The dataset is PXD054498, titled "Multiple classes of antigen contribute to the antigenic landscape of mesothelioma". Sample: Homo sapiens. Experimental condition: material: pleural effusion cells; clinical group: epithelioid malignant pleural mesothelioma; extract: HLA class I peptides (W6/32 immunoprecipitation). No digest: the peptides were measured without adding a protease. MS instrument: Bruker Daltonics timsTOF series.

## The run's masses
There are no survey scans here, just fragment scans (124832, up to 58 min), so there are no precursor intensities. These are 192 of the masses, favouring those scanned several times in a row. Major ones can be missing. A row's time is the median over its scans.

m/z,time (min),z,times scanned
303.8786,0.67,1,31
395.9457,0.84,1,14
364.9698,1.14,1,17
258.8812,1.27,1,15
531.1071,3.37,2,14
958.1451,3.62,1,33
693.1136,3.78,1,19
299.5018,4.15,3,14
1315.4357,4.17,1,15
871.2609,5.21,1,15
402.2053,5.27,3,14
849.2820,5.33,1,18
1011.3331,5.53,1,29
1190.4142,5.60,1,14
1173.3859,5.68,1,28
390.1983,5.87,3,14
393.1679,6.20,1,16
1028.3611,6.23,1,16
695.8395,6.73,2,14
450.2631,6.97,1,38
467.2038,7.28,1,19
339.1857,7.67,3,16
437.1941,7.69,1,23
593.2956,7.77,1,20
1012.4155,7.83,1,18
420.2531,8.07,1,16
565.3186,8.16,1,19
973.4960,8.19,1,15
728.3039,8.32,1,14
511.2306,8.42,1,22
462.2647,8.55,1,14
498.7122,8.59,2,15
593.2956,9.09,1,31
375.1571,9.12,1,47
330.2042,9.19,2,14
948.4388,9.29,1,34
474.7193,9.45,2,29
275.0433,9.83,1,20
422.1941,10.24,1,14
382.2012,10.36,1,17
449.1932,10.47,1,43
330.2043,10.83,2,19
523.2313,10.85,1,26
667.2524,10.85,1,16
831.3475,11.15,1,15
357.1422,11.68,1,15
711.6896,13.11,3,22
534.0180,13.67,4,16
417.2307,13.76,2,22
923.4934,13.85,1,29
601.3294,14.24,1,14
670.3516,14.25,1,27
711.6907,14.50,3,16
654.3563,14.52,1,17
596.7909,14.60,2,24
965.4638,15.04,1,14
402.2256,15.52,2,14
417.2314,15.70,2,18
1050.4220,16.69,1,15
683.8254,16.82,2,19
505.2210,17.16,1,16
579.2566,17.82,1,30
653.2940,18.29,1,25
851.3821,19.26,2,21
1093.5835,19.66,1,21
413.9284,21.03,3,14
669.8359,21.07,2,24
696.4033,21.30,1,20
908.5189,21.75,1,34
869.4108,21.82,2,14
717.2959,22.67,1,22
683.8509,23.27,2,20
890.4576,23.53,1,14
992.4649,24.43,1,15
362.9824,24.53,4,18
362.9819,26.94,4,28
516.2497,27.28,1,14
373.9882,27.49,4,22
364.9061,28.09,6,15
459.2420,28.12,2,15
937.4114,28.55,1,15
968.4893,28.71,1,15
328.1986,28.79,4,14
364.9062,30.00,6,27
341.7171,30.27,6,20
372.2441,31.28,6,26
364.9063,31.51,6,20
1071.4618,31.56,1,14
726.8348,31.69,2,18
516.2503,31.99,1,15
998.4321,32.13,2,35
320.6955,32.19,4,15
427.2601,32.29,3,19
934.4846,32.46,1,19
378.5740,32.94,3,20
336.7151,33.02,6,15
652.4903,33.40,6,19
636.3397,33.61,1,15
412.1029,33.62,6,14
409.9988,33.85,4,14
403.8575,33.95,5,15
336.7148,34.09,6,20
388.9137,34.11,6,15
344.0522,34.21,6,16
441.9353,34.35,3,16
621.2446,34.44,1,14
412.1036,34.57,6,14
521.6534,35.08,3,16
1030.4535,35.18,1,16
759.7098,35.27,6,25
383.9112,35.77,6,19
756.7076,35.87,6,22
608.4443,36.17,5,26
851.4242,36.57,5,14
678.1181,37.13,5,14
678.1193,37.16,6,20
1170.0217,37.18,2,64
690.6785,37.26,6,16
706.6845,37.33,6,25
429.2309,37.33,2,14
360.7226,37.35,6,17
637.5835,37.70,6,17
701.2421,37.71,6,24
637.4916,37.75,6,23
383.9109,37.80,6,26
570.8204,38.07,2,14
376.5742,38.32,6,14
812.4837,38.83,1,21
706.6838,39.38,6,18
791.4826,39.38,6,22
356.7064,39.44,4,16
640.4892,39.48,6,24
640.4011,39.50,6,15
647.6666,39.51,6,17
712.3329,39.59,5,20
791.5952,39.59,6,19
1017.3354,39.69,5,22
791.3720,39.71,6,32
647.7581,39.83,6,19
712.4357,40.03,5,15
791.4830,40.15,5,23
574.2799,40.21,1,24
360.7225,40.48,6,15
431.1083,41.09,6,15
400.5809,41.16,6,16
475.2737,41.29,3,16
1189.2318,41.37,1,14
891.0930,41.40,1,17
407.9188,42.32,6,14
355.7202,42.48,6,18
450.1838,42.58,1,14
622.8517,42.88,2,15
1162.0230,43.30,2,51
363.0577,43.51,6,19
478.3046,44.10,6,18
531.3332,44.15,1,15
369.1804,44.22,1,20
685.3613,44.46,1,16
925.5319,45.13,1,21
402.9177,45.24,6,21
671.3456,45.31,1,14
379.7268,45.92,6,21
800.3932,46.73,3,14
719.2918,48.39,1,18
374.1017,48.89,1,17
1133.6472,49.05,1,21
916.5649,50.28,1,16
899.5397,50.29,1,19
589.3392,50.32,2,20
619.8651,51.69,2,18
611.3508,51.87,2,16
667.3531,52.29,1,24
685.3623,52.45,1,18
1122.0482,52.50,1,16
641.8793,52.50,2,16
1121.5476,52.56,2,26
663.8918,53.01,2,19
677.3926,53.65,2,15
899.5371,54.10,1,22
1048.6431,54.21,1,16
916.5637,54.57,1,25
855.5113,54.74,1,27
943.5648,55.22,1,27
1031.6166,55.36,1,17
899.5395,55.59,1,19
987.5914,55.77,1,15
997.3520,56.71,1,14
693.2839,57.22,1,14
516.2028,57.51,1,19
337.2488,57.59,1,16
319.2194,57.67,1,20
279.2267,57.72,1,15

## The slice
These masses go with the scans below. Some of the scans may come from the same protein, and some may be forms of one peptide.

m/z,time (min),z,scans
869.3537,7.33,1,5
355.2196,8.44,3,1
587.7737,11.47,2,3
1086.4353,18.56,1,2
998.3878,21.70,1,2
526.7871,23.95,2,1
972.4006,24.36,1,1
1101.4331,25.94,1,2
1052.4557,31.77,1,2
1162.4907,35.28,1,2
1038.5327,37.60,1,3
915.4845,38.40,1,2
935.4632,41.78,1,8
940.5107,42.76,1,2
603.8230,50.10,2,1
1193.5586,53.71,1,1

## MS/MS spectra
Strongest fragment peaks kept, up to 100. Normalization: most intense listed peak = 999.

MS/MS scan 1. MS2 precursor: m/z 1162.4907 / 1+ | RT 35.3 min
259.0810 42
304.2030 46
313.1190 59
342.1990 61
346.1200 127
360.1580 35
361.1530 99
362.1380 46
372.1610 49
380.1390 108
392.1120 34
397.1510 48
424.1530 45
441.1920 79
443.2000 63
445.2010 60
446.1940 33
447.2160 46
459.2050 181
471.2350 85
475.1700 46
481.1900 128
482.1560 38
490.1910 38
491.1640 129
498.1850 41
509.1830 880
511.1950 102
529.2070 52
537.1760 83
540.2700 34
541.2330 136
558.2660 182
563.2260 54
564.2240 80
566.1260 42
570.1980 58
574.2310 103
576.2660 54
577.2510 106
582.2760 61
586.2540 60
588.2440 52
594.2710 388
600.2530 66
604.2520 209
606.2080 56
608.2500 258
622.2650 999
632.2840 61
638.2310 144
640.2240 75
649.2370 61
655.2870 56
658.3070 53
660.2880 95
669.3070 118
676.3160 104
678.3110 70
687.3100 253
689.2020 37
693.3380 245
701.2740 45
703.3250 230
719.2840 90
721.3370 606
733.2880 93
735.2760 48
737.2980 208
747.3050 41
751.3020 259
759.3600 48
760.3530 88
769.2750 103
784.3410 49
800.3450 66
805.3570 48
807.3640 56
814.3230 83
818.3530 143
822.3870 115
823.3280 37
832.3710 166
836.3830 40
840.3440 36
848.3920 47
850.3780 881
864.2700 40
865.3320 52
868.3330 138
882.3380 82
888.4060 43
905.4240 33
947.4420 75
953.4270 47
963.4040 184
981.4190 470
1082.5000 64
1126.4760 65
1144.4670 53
Identified fragments: 313.1190 is y2 +MY | 541.2330 is y4 +VE | 380.1390 is b3 +YSE | 509.1830 is b4 +E | 622.2650 is b5 +I | 721.3370 is b6 +V | 850.3780 is b7 +E | 981.4190 is b8 +M | 424.1530 is y3-H2O | 604.2520 is b5-H2O | 703.3250 is b6-H2O | 832.3710 is b7-H2O | 963.4040 is b8-H2O | 481.1900 is a4 | 594.2710 is a5 | 693.3380 is a6 | 822.3870 is a7 | 953.4270 is a8 | 1144.4670 is precursor-H2O | 342.1990 is EIV internal | 346.1200 is SEE internal | 360.1580 is VEM internal | 459.2050 is SEEI internal | 471.2350 is EEIV internal
First choice: YSEEIVEMY (prob. 0.99)

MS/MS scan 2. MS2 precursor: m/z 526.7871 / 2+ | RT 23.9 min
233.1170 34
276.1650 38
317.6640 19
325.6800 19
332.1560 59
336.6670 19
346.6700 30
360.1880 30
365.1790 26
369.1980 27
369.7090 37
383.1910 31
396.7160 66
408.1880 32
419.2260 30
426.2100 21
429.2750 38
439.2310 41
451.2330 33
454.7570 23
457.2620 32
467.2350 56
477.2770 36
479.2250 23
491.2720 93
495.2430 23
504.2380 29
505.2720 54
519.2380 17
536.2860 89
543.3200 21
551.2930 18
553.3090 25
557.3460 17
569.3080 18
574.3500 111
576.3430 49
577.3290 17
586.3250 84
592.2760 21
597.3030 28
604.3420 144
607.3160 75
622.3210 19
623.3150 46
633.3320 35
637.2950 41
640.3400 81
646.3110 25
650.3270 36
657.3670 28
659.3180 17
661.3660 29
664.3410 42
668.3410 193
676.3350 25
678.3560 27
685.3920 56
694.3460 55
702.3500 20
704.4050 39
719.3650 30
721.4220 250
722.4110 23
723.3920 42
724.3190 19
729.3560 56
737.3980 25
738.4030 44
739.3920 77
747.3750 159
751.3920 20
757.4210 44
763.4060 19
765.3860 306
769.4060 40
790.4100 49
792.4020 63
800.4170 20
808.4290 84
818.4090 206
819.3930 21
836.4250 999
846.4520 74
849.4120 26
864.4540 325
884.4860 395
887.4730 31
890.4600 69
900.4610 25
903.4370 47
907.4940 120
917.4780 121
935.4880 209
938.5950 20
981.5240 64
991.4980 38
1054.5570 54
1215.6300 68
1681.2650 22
Identified fragments: 574.3500 is y6 | 721.4220 is y7 +F | 884.4860 is y8 +Y | 981.5240 is y9 +P | 491.2720 is y9++ | 332.1560 is b3 +APY | 479.2250 is b4 +F | 607.3160 is b5 +K | 664.3410 is b6 +G | 765.3860 is b7 +T | 383.1910 is b7++ | 836.4250 is b8 +A | 935.4880 is b9 +V | 704.4050 is y7-NH3 | 747.3750 is b7-H2O | 818.4090 is b8-H2O | 819.3930 is b8-NH3 | 917.4780 is b9-H2O | 451.2330 is a4 | 737.3980 is a7 | 808.4290 is a8 | 907.4940 is a9 | 276.1650 is FK internal | 408.1880 is PYF internal | 439.2310 is YFK internal | 536.2860 is PYFK internal | 694.3460 is PYFKGT internal
First choice: APYFKGTAVV (prob. 0.99)

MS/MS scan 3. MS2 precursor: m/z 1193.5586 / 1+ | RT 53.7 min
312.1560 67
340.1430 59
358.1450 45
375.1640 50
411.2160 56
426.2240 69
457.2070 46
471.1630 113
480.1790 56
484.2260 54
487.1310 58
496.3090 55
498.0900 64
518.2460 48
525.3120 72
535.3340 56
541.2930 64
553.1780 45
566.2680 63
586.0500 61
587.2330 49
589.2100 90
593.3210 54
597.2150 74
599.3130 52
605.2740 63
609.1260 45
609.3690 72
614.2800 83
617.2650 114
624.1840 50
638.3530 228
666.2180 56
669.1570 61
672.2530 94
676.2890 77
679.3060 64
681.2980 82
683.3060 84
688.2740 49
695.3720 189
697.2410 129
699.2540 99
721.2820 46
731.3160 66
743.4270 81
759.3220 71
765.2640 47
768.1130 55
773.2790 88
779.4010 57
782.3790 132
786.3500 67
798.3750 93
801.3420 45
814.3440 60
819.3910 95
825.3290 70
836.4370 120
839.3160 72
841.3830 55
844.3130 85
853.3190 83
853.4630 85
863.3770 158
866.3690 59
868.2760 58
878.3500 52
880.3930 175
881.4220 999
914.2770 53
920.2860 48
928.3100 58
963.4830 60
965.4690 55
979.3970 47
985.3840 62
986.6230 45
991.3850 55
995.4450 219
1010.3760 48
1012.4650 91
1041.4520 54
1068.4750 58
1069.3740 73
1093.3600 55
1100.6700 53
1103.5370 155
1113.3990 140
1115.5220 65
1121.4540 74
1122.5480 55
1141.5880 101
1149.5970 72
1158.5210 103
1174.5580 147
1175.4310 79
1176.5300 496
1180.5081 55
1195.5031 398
Identified fragments: 880.3930 is y7 | 995.4450 is y8 +D | 411.2160 is b4 | 638.3530 is b6 +LN | 695.3720 is b7 +G | 881.4220 is b8 +W | 1012.4650 is b9 +M | 863.3770 is y7-NH3 | 1176.5300 is precursor-NH3 | 312.1560 is VDP internal | 358.1450 is NGW internal
First choice: VVDPLNGWMY (prob. 0.99)

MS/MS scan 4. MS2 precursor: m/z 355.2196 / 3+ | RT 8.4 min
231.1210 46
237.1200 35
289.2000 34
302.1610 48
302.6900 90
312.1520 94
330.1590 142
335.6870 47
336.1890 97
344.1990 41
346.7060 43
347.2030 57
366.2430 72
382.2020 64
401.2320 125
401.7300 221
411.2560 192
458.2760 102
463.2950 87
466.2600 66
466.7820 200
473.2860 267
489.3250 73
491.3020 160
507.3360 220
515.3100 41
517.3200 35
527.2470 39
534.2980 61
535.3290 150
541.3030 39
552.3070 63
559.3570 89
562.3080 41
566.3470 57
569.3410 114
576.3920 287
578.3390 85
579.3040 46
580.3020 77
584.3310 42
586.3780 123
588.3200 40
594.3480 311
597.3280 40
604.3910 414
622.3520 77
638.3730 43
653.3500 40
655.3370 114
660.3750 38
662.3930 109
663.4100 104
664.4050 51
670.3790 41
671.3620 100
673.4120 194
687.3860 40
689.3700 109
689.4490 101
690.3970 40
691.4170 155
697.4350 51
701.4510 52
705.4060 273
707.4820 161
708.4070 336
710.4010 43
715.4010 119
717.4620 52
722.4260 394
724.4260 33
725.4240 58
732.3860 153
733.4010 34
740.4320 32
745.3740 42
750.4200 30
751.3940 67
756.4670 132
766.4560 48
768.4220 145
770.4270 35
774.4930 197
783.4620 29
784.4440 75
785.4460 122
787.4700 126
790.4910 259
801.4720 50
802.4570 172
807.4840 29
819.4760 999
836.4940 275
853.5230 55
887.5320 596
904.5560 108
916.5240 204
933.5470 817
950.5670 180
Identified fragments: 347.2030 is y3 +SQI | 597.3280 is y5 +HI | 725.4240 is y6 +K | 853.5230 is y7 +K | 950.5670 is y8 +P | 604.3910 is b5 | 302.6900 is b5++ | 717.4620 is b6 +I | 466.7820 is b8++ +SQ | 330.1590 is y3-NH3 | 579.3040 is y5-H2O | 580.3020 is y5-NH3 | 708.4070 is y6-NH3 | 836.4940 is y7-NH3 | 933.5470 is y8-NH3 | 586.3780 is b5-H2O | 787.4700 is b7-NH3 | 458.2760 is b8-NH3++ | 576.3920 is a5 | 491.3020 is PKKH internal | 507.3360 is KKHI internal | 691.4170 is PKKHIS internal
First choice: IPKKHISQI (prob. 0.99)

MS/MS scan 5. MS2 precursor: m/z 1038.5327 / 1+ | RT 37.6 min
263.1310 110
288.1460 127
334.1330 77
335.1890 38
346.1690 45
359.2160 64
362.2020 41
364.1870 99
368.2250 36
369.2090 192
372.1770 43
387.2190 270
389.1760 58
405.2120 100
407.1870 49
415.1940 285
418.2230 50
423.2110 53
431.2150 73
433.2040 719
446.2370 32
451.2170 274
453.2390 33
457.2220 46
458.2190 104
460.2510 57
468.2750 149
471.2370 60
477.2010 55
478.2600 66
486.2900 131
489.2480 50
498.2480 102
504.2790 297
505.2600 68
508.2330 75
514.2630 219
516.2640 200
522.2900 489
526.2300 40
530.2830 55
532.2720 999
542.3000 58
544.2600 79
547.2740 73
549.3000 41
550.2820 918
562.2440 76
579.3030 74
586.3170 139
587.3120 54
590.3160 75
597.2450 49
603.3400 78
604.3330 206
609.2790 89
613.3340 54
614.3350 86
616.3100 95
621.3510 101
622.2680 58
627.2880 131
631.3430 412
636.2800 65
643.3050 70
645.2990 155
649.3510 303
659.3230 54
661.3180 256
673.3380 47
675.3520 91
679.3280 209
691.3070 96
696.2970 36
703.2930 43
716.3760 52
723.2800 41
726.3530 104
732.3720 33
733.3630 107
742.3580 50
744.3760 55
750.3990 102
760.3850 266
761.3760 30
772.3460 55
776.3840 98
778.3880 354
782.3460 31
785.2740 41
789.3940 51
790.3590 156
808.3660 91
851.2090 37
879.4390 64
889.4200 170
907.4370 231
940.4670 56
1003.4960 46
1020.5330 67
Identified fragments: 489.2480 is y4 | 675.3520 is y6 +SV | 776.3840 is y7 +T | 263.1310 is b2 +VY | 364.1870 is b3 +T | 451.2170 is b4 +S | 550.2820 is b5 +V | 649.3510 is b6 +V | 778.3880 is b7 +E | 907.4370 is b8 +E | 372.1770 is y3-H2O | 471.2370 is y4-H2O | 433.2040 is b4-H2O | 532.2720 is b5-H2O | 631.3430 is b6-H2O | 760.3850 is b7-H2O | 889.4200 is b8-H2O | 522.2900 is a5 | 621.3510 is a6 | 750.3990 is a7 | 879.4390 is a8 | 1020.5330 is precursor-H2O | 387.2190 is TSVV internal | 457.2220 is VVEE internal | 761.3760 is b7-H2O iso1
First choice: VYTSVVEEL (prob. 0.99)

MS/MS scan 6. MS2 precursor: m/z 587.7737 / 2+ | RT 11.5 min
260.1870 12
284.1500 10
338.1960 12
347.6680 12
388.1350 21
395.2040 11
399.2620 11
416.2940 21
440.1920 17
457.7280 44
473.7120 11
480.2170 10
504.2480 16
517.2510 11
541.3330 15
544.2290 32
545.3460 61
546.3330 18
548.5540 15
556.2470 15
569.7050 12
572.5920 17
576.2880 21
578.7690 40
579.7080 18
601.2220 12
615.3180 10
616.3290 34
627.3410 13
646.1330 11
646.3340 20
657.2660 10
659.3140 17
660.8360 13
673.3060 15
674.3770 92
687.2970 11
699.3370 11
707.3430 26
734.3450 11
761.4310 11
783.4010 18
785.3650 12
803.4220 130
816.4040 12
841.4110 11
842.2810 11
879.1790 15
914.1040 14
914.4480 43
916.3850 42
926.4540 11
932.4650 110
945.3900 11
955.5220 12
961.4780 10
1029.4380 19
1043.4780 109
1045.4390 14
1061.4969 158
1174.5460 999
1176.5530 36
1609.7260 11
Identified fragments: none
First choice: no confident match

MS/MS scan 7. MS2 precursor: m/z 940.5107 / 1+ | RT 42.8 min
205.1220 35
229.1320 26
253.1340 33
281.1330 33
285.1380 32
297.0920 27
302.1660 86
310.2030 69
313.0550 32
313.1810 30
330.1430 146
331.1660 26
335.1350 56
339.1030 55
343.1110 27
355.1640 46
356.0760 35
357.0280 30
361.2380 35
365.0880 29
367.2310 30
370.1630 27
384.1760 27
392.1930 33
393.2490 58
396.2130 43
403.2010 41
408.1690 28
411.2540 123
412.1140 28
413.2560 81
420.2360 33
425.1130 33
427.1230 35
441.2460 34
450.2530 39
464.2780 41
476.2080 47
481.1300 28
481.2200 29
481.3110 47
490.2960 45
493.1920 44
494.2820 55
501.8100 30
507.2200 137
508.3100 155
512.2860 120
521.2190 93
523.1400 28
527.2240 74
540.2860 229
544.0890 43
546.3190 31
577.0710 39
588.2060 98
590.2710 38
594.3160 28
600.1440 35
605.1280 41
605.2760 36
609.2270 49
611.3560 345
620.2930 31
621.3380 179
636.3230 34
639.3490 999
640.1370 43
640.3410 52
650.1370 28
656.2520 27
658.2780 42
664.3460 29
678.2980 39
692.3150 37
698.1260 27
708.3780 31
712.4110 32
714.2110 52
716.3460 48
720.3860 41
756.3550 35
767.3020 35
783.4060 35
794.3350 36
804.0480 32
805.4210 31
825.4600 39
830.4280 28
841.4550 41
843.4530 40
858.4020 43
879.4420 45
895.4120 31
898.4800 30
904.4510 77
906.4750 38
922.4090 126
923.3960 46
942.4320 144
Identified fragments: 205.1220 is y2 +SV | 302.1660 is y3 +P | 611.3560 is y6 +PLV | 712.4110 is y7 +T | 330.1430 is b3 +MPT | 540.2860 is b5 +PL | 639.3490 is b6 +V | 621.3380 is b6-H2O | 805.4210 is b8-H2O | 512.2860 is a5 | 310.2030 is PLV internal | 411.2540 is TPLV internal | 494.2820 is PLVPS internal | 508.3100 is PTPLV internal
First choice: MPTPLVPSV (prob. 0.98)

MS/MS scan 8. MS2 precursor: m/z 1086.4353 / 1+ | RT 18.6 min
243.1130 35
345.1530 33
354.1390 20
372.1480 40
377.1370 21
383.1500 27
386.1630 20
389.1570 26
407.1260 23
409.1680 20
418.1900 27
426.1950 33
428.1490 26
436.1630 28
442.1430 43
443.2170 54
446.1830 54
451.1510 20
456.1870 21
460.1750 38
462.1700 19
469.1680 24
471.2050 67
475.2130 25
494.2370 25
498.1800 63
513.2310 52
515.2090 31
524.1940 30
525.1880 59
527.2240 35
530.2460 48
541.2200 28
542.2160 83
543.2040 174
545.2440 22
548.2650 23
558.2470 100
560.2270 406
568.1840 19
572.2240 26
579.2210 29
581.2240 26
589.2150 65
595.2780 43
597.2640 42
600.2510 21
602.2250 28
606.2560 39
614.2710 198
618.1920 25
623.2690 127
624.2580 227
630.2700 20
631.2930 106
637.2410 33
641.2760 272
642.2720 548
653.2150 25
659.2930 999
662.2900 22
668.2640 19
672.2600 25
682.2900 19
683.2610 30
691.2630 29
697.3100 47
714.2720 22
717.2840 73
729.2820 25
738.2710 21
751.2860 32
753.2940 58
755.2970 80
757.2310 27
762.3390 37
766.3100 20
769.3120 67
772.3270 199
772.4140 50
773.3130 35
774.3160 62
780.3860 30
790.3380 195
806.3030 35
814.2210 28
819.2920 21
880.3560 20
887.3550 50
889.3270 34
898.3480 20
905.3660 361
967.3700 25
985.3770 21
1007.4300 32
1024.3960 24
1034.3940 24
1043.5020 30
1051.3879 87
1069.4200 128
Identified fragments: 428.1490 is y3 +MDY | 527.2240 is y4 +V | 641.2760 is y5 +N | 769.3120 is y6 +Q | 898.3480 is y7 +E | 985.3770 is y8 +S | 446.1830 is b4 | 560.2270 is b5 +N | 659.2930 is b6 +V | 790.3380 is b7 +M | 905.3660 is b8 +D | 623.2690 is y5-H2O | 751.2860 is y6-H2O | 880.3560 is y7-H2O | 967.3700 is y8-H2O | 542.2160 is b5-H2O | 543.2040 is b5-NH3 | 642.2720 is b6-NH3 | 772.3270 is b7-H2O | 773.3130 is b7-NH3 | 887.3550 is b8-H2O | 418.1900 is a4 | 631.2930 is a6 | 762.3390 is a7 | 1069.4200 is precursor-NH3 | 345.1530 is NVM internal | 354.1390 is EQN-H2O internal | 372.1480 is EQN internal
First choice: TSEQNVMDY (prob. 0.99)

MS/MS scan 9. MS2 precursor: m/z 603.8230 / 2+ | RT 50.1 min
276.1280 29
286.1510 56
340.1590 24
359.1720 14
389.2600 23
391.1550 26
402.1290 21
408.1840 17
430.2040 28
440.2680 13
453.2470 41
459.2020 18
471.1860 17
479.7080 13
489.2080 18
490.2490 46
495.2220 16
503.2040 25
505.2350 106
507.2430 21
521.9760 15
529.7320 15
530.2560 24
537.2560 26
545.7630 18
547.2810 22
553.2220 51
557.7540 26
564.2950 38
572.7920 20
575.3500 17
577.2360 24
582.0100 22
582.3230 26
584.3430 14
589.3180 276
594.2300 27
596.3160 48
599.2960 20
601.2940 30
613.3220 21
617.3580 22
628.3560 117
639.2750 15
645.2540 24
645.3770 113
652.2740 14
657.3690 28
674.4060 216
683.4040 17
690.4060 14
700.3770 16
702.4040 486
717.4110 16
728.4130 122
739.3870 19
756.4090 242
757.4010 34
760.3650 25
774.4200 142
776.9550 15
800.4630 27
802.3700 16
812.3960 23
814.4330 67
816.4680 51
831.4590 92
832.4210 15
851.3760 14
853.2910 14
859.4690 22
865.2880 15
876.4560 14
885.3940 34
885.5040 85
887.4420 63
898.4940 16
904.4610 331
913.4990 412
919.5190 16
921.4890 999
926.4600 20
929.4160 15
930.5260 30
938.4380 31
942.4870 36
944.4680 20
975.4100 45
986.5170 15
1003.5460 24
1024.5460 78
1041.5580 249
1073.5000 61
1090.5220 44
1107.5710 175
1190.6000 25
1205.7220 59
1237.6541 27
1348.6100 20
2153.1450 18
Identified fragments: 408.1840 is y3 +NQF | 505.2350 is y4 +P | 774.4200 is y6 +RI | 921.4890 is y7 +F | 1107.5710 is y8 +W | 286.1510 is b2 +VW | 589.3180 is b4 +FR | 702.4040 is b5 +I | 913.4990 is b7 +PN | 1041.5580 is b8 +Q | 276.1280 is y2-H2O | 391.1550 is y3-NH3 | 601.2940 is y5-NH3 | 757.4010 is y6-NH3 | 904.4610 is y7-NH3 | 674.4060 is a5 | 885.5040 is a7 | 340.1590 is PNQ internal | 453.2470 is IPNQ internal | 490.2490 is WFR internal
First choice: VWFRIPNQF (prob. 0.99)

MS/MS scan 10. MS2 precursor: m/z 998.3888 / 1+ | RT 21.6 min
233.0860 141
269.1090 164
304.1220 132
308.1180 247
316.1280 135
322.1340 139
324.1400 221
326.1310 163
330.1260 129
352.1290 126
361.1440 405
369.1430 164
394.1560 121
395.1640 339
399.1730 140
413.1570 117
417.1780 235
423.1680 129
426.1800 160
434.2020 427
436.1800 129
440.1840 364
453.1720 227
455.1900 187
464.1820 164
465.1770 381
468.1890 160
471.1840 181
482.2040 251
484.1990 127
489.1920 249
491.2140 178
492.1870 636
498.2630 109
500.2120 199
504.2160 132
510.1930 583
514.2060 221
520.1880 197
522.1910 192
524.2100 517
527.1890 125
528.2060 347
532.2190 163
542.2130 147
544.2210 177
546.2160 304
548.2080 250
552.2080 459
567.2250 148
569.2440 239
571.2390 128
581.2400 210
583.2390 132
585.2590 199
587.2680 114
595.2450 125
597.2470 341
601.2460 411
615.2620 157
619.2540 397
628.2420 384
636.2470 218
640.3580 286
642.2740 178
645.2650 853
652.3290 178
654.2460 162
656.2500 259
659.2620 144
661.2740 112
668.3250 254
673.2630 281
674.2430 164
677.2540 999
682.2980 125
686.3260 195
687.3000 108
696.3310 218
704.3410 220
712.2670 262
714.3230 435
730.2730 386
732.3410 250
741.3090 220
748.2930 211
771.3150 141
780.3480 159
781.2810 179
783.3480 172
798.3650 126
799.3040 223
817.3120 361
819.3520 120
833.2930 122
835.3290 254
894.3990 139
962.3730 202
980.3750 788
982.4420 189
Identified fragments: 269.1090 is y2 +SY | 326.1310 is y3 +G | 489.1920 is y4 +Y | 546.2160 is y5 +G | 677.2540 is y6 +M | 748.2930 is y7 +A | 835.3290 is y8 +S | 322.1340 is b3 +YSA | 453.1720 is b4 +M | 510.1930 is b5 +G | 673.2630 is b6 +Y | 730.2730 is b7 +G | 817.3120 is b8 +S | 308.1180 is y3-H2O | 471.1840 is y4-H2O | 528.2060 is y5-H2O | 659.2620 is y6-H2O | 492.1870 is b5-H2O | 712.2670 is b7-H2O | 799.3040 is b8-H2O | 482.2040 is a5 | 645.2650 is a6 | 980.3750 is precursor-H2O | 352.1290 is MGY internal | 423.1680 is AMGY internal
First choice: YSAMGYGSY (prob. 0.99)

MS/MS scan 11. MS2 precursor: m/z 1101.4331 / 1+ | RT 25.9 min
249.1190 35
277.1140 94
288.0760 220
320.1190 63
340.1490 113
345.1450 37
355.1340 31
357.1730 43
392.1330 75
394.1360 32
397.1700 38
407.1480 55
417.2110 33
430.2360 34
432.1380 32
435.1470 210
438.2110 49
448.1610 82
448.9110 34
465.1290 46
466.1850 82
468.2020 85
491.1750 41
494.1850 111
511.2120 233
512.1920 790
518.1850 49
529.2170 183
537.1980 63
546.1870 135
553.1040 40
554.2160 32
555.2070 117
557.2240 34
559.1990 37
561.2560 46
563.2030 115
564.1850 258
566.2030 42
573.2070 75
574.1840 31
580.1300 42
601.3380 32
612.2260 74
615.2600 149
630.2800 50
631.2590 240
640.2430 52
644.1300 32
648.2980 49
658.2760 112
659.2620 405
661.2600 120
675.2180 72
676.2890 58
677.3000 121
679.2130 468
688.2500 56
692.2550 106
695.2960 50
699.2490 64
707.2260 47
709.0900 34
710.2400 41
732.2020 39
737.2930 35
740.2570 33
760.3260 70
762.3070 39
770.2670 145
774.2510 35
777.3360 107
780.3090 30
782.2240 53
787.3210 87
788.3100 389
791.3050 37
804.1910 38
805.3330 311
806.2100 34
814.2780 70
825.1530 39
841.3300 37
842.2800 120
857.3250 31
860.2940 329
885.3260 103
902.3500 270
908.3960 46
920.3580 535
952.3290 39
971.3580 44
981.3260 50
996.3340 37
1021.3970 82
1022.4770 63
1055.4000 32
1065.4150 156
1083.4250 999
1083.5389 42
Identified fragments: 573.2070 is y4 | 688.2500 is y5 +D | 860.2940 is y7 +DG | 357.1730 is b3 +QID | 529.2170 is b5 +GD | 676.2890 is b6 +F | 805.3330 is b7 +E | 920.3580 is b8 +D | 555.2070 is y4-H2O | 842.2800 is y7-H2O | 397.1700 is b4-NH3 | 511.2120 is b5-H2O | 512.1920 is b5-NH3 | 658.2760 is b6-H2O | 659.2620 is b6-NH3 | 787.3210 is b7-H2O | 788.3100 is b7-NH3 | 902.3500 is b8-H2O | 648.2980 is a6 | 777.3360 is a7 | 1083.4250 is precursor-H2O | 249.1190 is FE-CO internal | 277.1140 is FE internal | 288.0760 is DGD internal | 320.1190 is GDF internal | 435.1470 is DGDF internal
First choice: QIDGDFEDY (prob. 0.99)

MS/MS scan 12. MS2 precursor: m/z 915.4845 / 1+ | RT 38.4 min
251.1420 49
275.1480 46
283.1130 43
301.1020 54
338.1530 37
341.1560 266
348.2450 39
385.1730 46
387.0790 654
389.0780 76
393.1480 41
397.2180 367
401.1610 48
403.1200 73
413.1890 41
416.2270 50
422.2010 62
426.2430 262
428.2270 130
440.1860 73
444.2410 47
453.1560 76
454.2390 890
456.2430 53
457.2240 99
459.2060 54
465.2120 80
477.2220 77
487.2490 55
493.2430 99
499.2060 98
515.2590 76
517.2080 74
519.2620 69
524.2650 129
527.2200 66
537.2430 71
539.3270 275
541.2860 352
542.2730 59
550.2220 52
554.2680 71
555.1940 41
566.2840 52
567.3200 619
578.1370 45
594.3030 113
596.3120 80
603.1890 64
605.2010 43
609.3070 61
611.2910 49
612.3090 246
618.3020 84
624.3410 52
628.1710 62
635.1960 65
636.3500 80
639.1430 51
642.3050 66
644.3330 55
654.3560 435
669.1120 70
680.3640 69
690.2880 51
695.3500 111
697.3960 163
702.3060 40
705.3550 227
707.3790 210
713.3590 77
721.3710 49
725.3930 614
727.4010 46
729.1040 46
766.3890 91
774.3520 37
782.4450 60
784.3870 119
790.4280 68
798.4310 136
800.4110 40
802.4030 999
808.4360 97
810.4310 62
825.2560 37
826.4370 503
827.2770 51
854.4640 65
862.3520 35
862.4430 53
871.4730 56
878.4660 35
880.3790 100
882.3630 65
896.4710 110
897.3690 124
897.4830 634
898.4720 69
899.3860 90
Identified fragments: 519.2620 is y6 | 705.3550 is y7 +W | 802.4030 is y8 +P | 397.2180 is b3 +IPW | 454.2390 is b4 +G | 567.3200 is b5 +I | 654.3560 is b6 +S | 725.3930 is b7 +A | 826.4370 is b8 +T | 444.2410 is y5-H2O | 784.3870 is y8-H2O | 636.3500 is b6-H2O | 707.3790 is b7-H2O | 808.4360 is b8-H2O | 426.2430 is a4 | 539.3270 is a5 | 697.3960 is a7 | 798.4310 is a8 | 897.4830 is precursor-H2O | 898.4720 is precursor-NH3 | 341.1560 is PWG internal | 612.3090 is PWGISA internal
First choice: IPWGISATA (prob. 0.99)

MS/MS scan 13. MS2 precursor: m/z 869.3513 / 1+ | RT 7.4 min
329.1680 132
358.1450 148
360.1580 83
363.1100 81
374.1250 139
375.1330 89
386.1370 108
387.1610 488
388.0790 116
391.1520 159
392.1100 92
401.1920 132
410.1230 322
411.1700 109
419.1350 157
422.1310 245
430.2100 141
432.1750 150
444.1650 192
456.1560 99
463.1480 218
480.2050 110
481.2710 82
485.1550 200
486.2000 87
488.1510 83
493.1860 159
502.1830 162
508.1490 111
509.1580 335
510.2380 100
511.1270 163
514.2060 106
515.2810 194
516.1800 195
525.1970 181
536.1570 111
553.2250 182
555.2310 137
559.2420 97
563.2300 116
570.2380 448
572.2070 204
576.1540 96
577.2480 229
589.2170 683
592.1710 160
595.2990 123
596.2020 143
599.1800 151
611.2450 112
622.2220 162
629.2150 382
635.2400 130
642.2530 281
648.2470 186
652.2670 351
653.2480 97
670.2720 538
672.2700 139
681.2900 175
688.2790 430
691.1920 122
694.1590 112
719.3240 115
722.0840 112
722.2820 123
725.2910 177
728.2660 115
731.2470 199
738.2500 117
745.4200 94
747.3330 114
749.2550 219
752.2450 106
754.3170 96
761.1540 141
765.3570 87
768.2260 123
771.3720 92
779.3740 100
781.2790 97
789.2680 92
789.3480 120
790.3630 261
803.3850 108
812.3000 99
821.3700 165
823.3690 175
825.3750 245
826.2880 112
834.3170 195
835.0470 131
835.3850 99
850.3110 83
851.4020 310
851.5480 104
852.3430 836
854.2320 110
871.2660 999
Identified fragments: 725.2910 is y7 | 374.1250 is b5 | 502.1830 is b6 +Q | 589.2170 is b7 +S | 688.2790 is b8 +V | 485.1550 is b6-NH3 | 670.2720 is b8-H2O
First choice: GSDGGQSVY (prob. 0.85) or GDNSQSVY (prob. 0.15)

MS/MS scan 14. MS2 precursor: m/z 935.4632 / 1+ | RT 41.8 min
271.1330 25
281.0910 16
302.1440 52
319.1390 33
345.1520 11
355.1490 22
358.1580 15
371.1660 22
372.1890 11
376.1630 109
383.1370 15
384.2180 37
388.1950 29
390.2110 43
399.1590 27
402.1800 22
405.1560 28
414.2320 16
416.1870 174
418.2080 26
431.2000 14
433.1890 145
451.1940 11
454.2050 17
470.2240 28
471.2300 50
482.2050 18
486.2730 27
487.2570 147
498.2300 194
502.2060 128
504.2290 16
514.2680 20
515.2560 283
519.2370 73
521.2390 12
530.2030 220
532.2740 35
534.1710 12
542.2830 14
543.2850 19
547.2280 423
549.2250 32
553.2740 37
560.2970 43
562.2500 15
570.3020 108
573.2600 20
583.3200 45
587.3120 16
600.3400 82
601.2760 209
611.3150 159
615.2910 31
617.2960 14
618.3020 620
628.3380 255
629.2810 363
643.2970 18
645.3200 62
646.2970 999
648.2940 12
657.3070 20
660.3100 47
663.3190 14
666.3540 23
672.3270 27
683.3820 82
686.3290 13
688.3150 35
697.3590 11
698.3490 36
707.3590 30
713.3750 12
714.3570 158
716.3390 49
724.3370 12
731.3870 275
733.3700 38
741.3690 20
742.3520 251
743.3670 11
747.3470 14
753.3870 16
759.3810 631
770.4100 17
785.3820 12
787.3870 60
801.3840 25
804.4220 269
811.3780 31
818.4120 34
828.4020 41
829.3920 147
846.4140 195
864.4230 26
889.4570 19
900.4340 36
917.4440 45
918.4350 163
Identified fragments: 560.2970 is y6 | 707.3590 is y7 +F | 804.4220 is y8 +P | 376.1630 is b3 +MPF | 433.1890 is b4 +G | 547.2280 is b5 +N | 646.2970 is b6 +V | 759.3810 is b7 +I | 846.4140 is b8 +S | 542.2830 is y6-H2O | 543.2850 is y6-NH3 | 787.3870 is y8-NH3 | 530.2030 is b5-NH3 | 629.2810 is b6-NH3 | 741.3690 is b7-H2O | 742.3520 is b7-NH3 | 828.4020 is b8-H2O | 829.3920 is b8-NH3 | 519.2370 is a5 | 618.3020 is a6 | 731.3870 is a7 | 818.4120 is a8 | 917.4440 is precursor-H2O | 918.4350 is precursor-NH3 | 271.1330 is GNV internal | 302.1440 is PFG internal | 319.1390 is FGN internal | 384.2180 is GNVI internal | 414.2320 is NVIS internal | 416.1870 is PFGN internal | 418.2080 is FGNV internal | 515.2560 is PFGNV internal | 628.3380 is PFGNVI internal | 743.3670 is b7-NH3 iso1
First choice: MPFGNVISA (prob. 0.99)

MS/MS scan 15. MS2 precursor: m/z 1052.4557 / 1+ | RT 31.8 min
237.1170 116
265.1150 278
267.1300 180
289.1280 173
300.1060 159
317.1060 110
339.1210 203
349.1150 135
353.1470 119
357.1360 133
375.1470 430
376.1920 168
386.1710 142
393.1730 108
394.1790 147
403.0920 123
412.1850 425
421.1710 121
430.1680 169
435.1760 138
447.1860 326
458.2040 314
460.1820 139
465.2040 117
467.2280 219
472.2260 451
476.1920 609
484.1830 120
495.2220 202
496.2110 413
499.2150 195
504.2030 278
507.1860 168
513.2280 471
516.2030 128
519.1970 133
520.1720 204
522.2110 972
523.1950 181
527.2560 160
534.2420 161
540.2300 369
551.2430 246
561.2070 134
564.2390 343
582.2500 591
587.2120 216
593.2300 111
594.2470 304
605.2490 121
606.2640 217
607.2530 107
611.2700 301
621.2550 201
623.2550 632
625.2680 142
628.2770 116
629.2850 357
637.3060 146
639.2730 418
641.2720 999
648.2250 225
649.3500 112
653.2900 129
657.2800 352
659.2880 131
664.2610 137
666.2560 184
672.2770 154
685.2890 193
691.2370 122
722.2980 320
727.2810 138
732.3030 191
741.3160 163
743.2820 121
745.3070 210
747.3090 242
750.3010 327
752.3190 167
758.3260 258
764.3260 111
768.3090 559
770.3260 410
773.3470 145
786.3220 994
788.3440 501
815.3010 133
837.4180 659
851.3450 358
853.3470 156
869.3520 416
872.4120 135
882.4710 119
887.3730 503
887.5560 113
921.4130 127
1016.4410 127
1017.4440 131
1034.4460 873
Identified fragments: 267.1300 is y2 +TF | 540.2300 is y5 +SGE | 641.2720 is y6 +T | 788.3440 is y7 +F | 265.1150 is b2 +TY | 412.1850 is b3 +F | 513.2280 is b4 +T | 657.2800 is b6 +SG | 786.3220 is b7 +E | 887.3730 is b8 +T | 435.1760 is y4-H2O | 522.2110 is y5-H2O | 623.2550 is y6-H2O | 770.3260 is y7-H2O | 495.2220 is b4-H2O | 582.2500 is b5-H2O | 639.2730 is b6-H2O | 768.3090 is b7-H2O | 869.3520 is b8-H2O | 237.1170 is a2 | 629.2850 is a6 | 758.3260 is a7 | 1034.4460 is precursor-H2O | 375.1470 is TSGE internal | 393.1730 is FTSG internal | 499.2150 is YFTS internal
First choice: TYFTSGETF (prob. 0.99)

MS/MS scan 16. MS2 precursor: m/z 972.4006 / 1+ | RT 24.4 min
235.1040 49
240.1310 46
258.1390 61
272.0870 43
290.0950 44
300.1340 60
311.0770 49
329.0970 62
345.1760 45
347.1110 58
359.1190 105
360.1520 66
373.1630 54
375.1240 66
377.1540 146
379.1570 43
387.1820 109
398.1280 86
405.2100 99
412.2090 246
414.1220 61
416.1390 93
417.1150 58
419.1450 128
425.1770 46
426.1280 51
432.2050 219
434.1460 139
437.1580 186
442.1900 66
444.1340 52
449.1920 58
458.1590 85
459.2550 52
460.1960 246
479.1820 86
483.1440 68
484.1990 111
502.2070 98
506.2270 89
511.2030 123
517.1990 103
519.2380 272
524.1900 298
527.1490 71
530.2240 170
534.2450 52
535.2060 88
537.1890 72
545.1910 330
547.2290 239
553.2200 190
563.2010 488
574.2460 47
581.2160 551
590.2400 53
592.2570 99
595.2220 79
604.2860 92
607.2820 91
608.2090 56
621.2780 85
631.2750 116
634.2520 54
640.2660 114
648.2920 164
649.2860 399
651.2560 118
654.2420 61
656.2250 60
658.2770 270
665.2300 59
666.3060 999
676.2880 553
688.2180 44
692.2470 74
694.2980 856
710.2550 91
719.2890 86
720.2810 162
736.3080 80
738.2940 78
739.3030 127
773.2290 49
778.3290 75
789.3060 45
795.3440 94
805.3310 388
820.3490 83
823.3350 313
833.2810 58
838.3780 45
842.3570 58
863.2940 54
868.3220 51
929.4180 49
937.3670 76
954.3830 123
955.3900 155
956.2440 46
Identified fragments: 449.1920 is y4 | 651.2560 is y6 +DS | 738.2940 is y7 +S | 235.1040 is b2 +FS | 437.1580 is b4 +SD | 524.1900 is b5 +S | 581.2160 is b6 +G | 694.2980 is b7 +I | 823.3350 is b8 +E | 720.2810 is y7-H2O | 419.1450 is b4-H2O | 563.2010 is b6-H2O | 676.2880 is b7-H2O | 805.3310 is b8-H2O | 553.2200 is a6 | 666.3060 is a7 | 795.3440 is a8 | 954.3830 is precursor-H2O | 955.3900 is precursor-NH3 | 240.1310 is SGI-H2O internal | 258.1390 is SGI internal | 272.0870 is SSD-H2O internal | 290.0950 is SSD internal | 347.1110 is SDSG internal | 373.1630 is DSGI internal | 387.1820 is SGIE internal
First choice: FSSDSGIEM (prob. 0.99)

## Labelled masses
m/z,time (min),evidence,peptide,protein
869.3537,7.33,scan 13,GSDGGQSVY,HINT1
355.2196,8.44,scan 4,IPKKHISQI,HINT1
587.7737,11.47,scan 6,unassigned,-
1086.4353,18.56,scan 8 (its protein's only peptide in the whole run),TSEQNVMDY,C3orf38 (rests on one peptide)
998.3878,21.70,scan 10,YSAMGYGSY,TSPO
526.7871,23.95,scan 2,APYFKGTAVV,PRDX3
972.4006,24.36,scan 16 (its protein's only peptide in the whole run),FSSDSGIEM,RTN1 (rests on one peptide)
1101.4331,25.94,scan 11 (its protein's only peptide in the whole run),QIDGDFEDY,ABCF1 (rests on one peptide)
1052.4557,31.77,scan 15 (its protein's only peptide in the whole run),TYFTSGETF,PCLO (rests on one peptide)
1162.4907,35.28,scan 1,YSEEIVEMY,MYH9
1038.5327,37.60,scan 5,VYTSVVEEL,MAN2B2
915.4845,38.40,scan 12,IPWGISATA,PRDX3
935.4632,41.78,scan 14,MPFGNVISA,CELF2
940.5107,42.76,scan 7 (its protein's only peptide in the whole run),MPTPLVPSV,ITSN2 (rests on one peptide)
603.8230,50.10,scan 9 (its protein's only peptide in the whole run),VWFRIPNQF,HEBP1 (rests on one peptide)
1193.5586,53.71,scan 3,VVDPLNGWMY,LRP1

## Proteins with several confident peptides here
- Scans 2 and 12: 2 peptides of Thioredoxin-dependent peroxide reductase, mitochondrial (PRDX3, P30048). These scans cover residues 20-28 and 69-78 of its 256 residues.
- Scans 4 and 13: 2 peptides of Adenosine 5'-monophosphoramidase HINT1 (HINT1, P49773). These scans cover residues 55-63 and 101-109 of its 126 residues.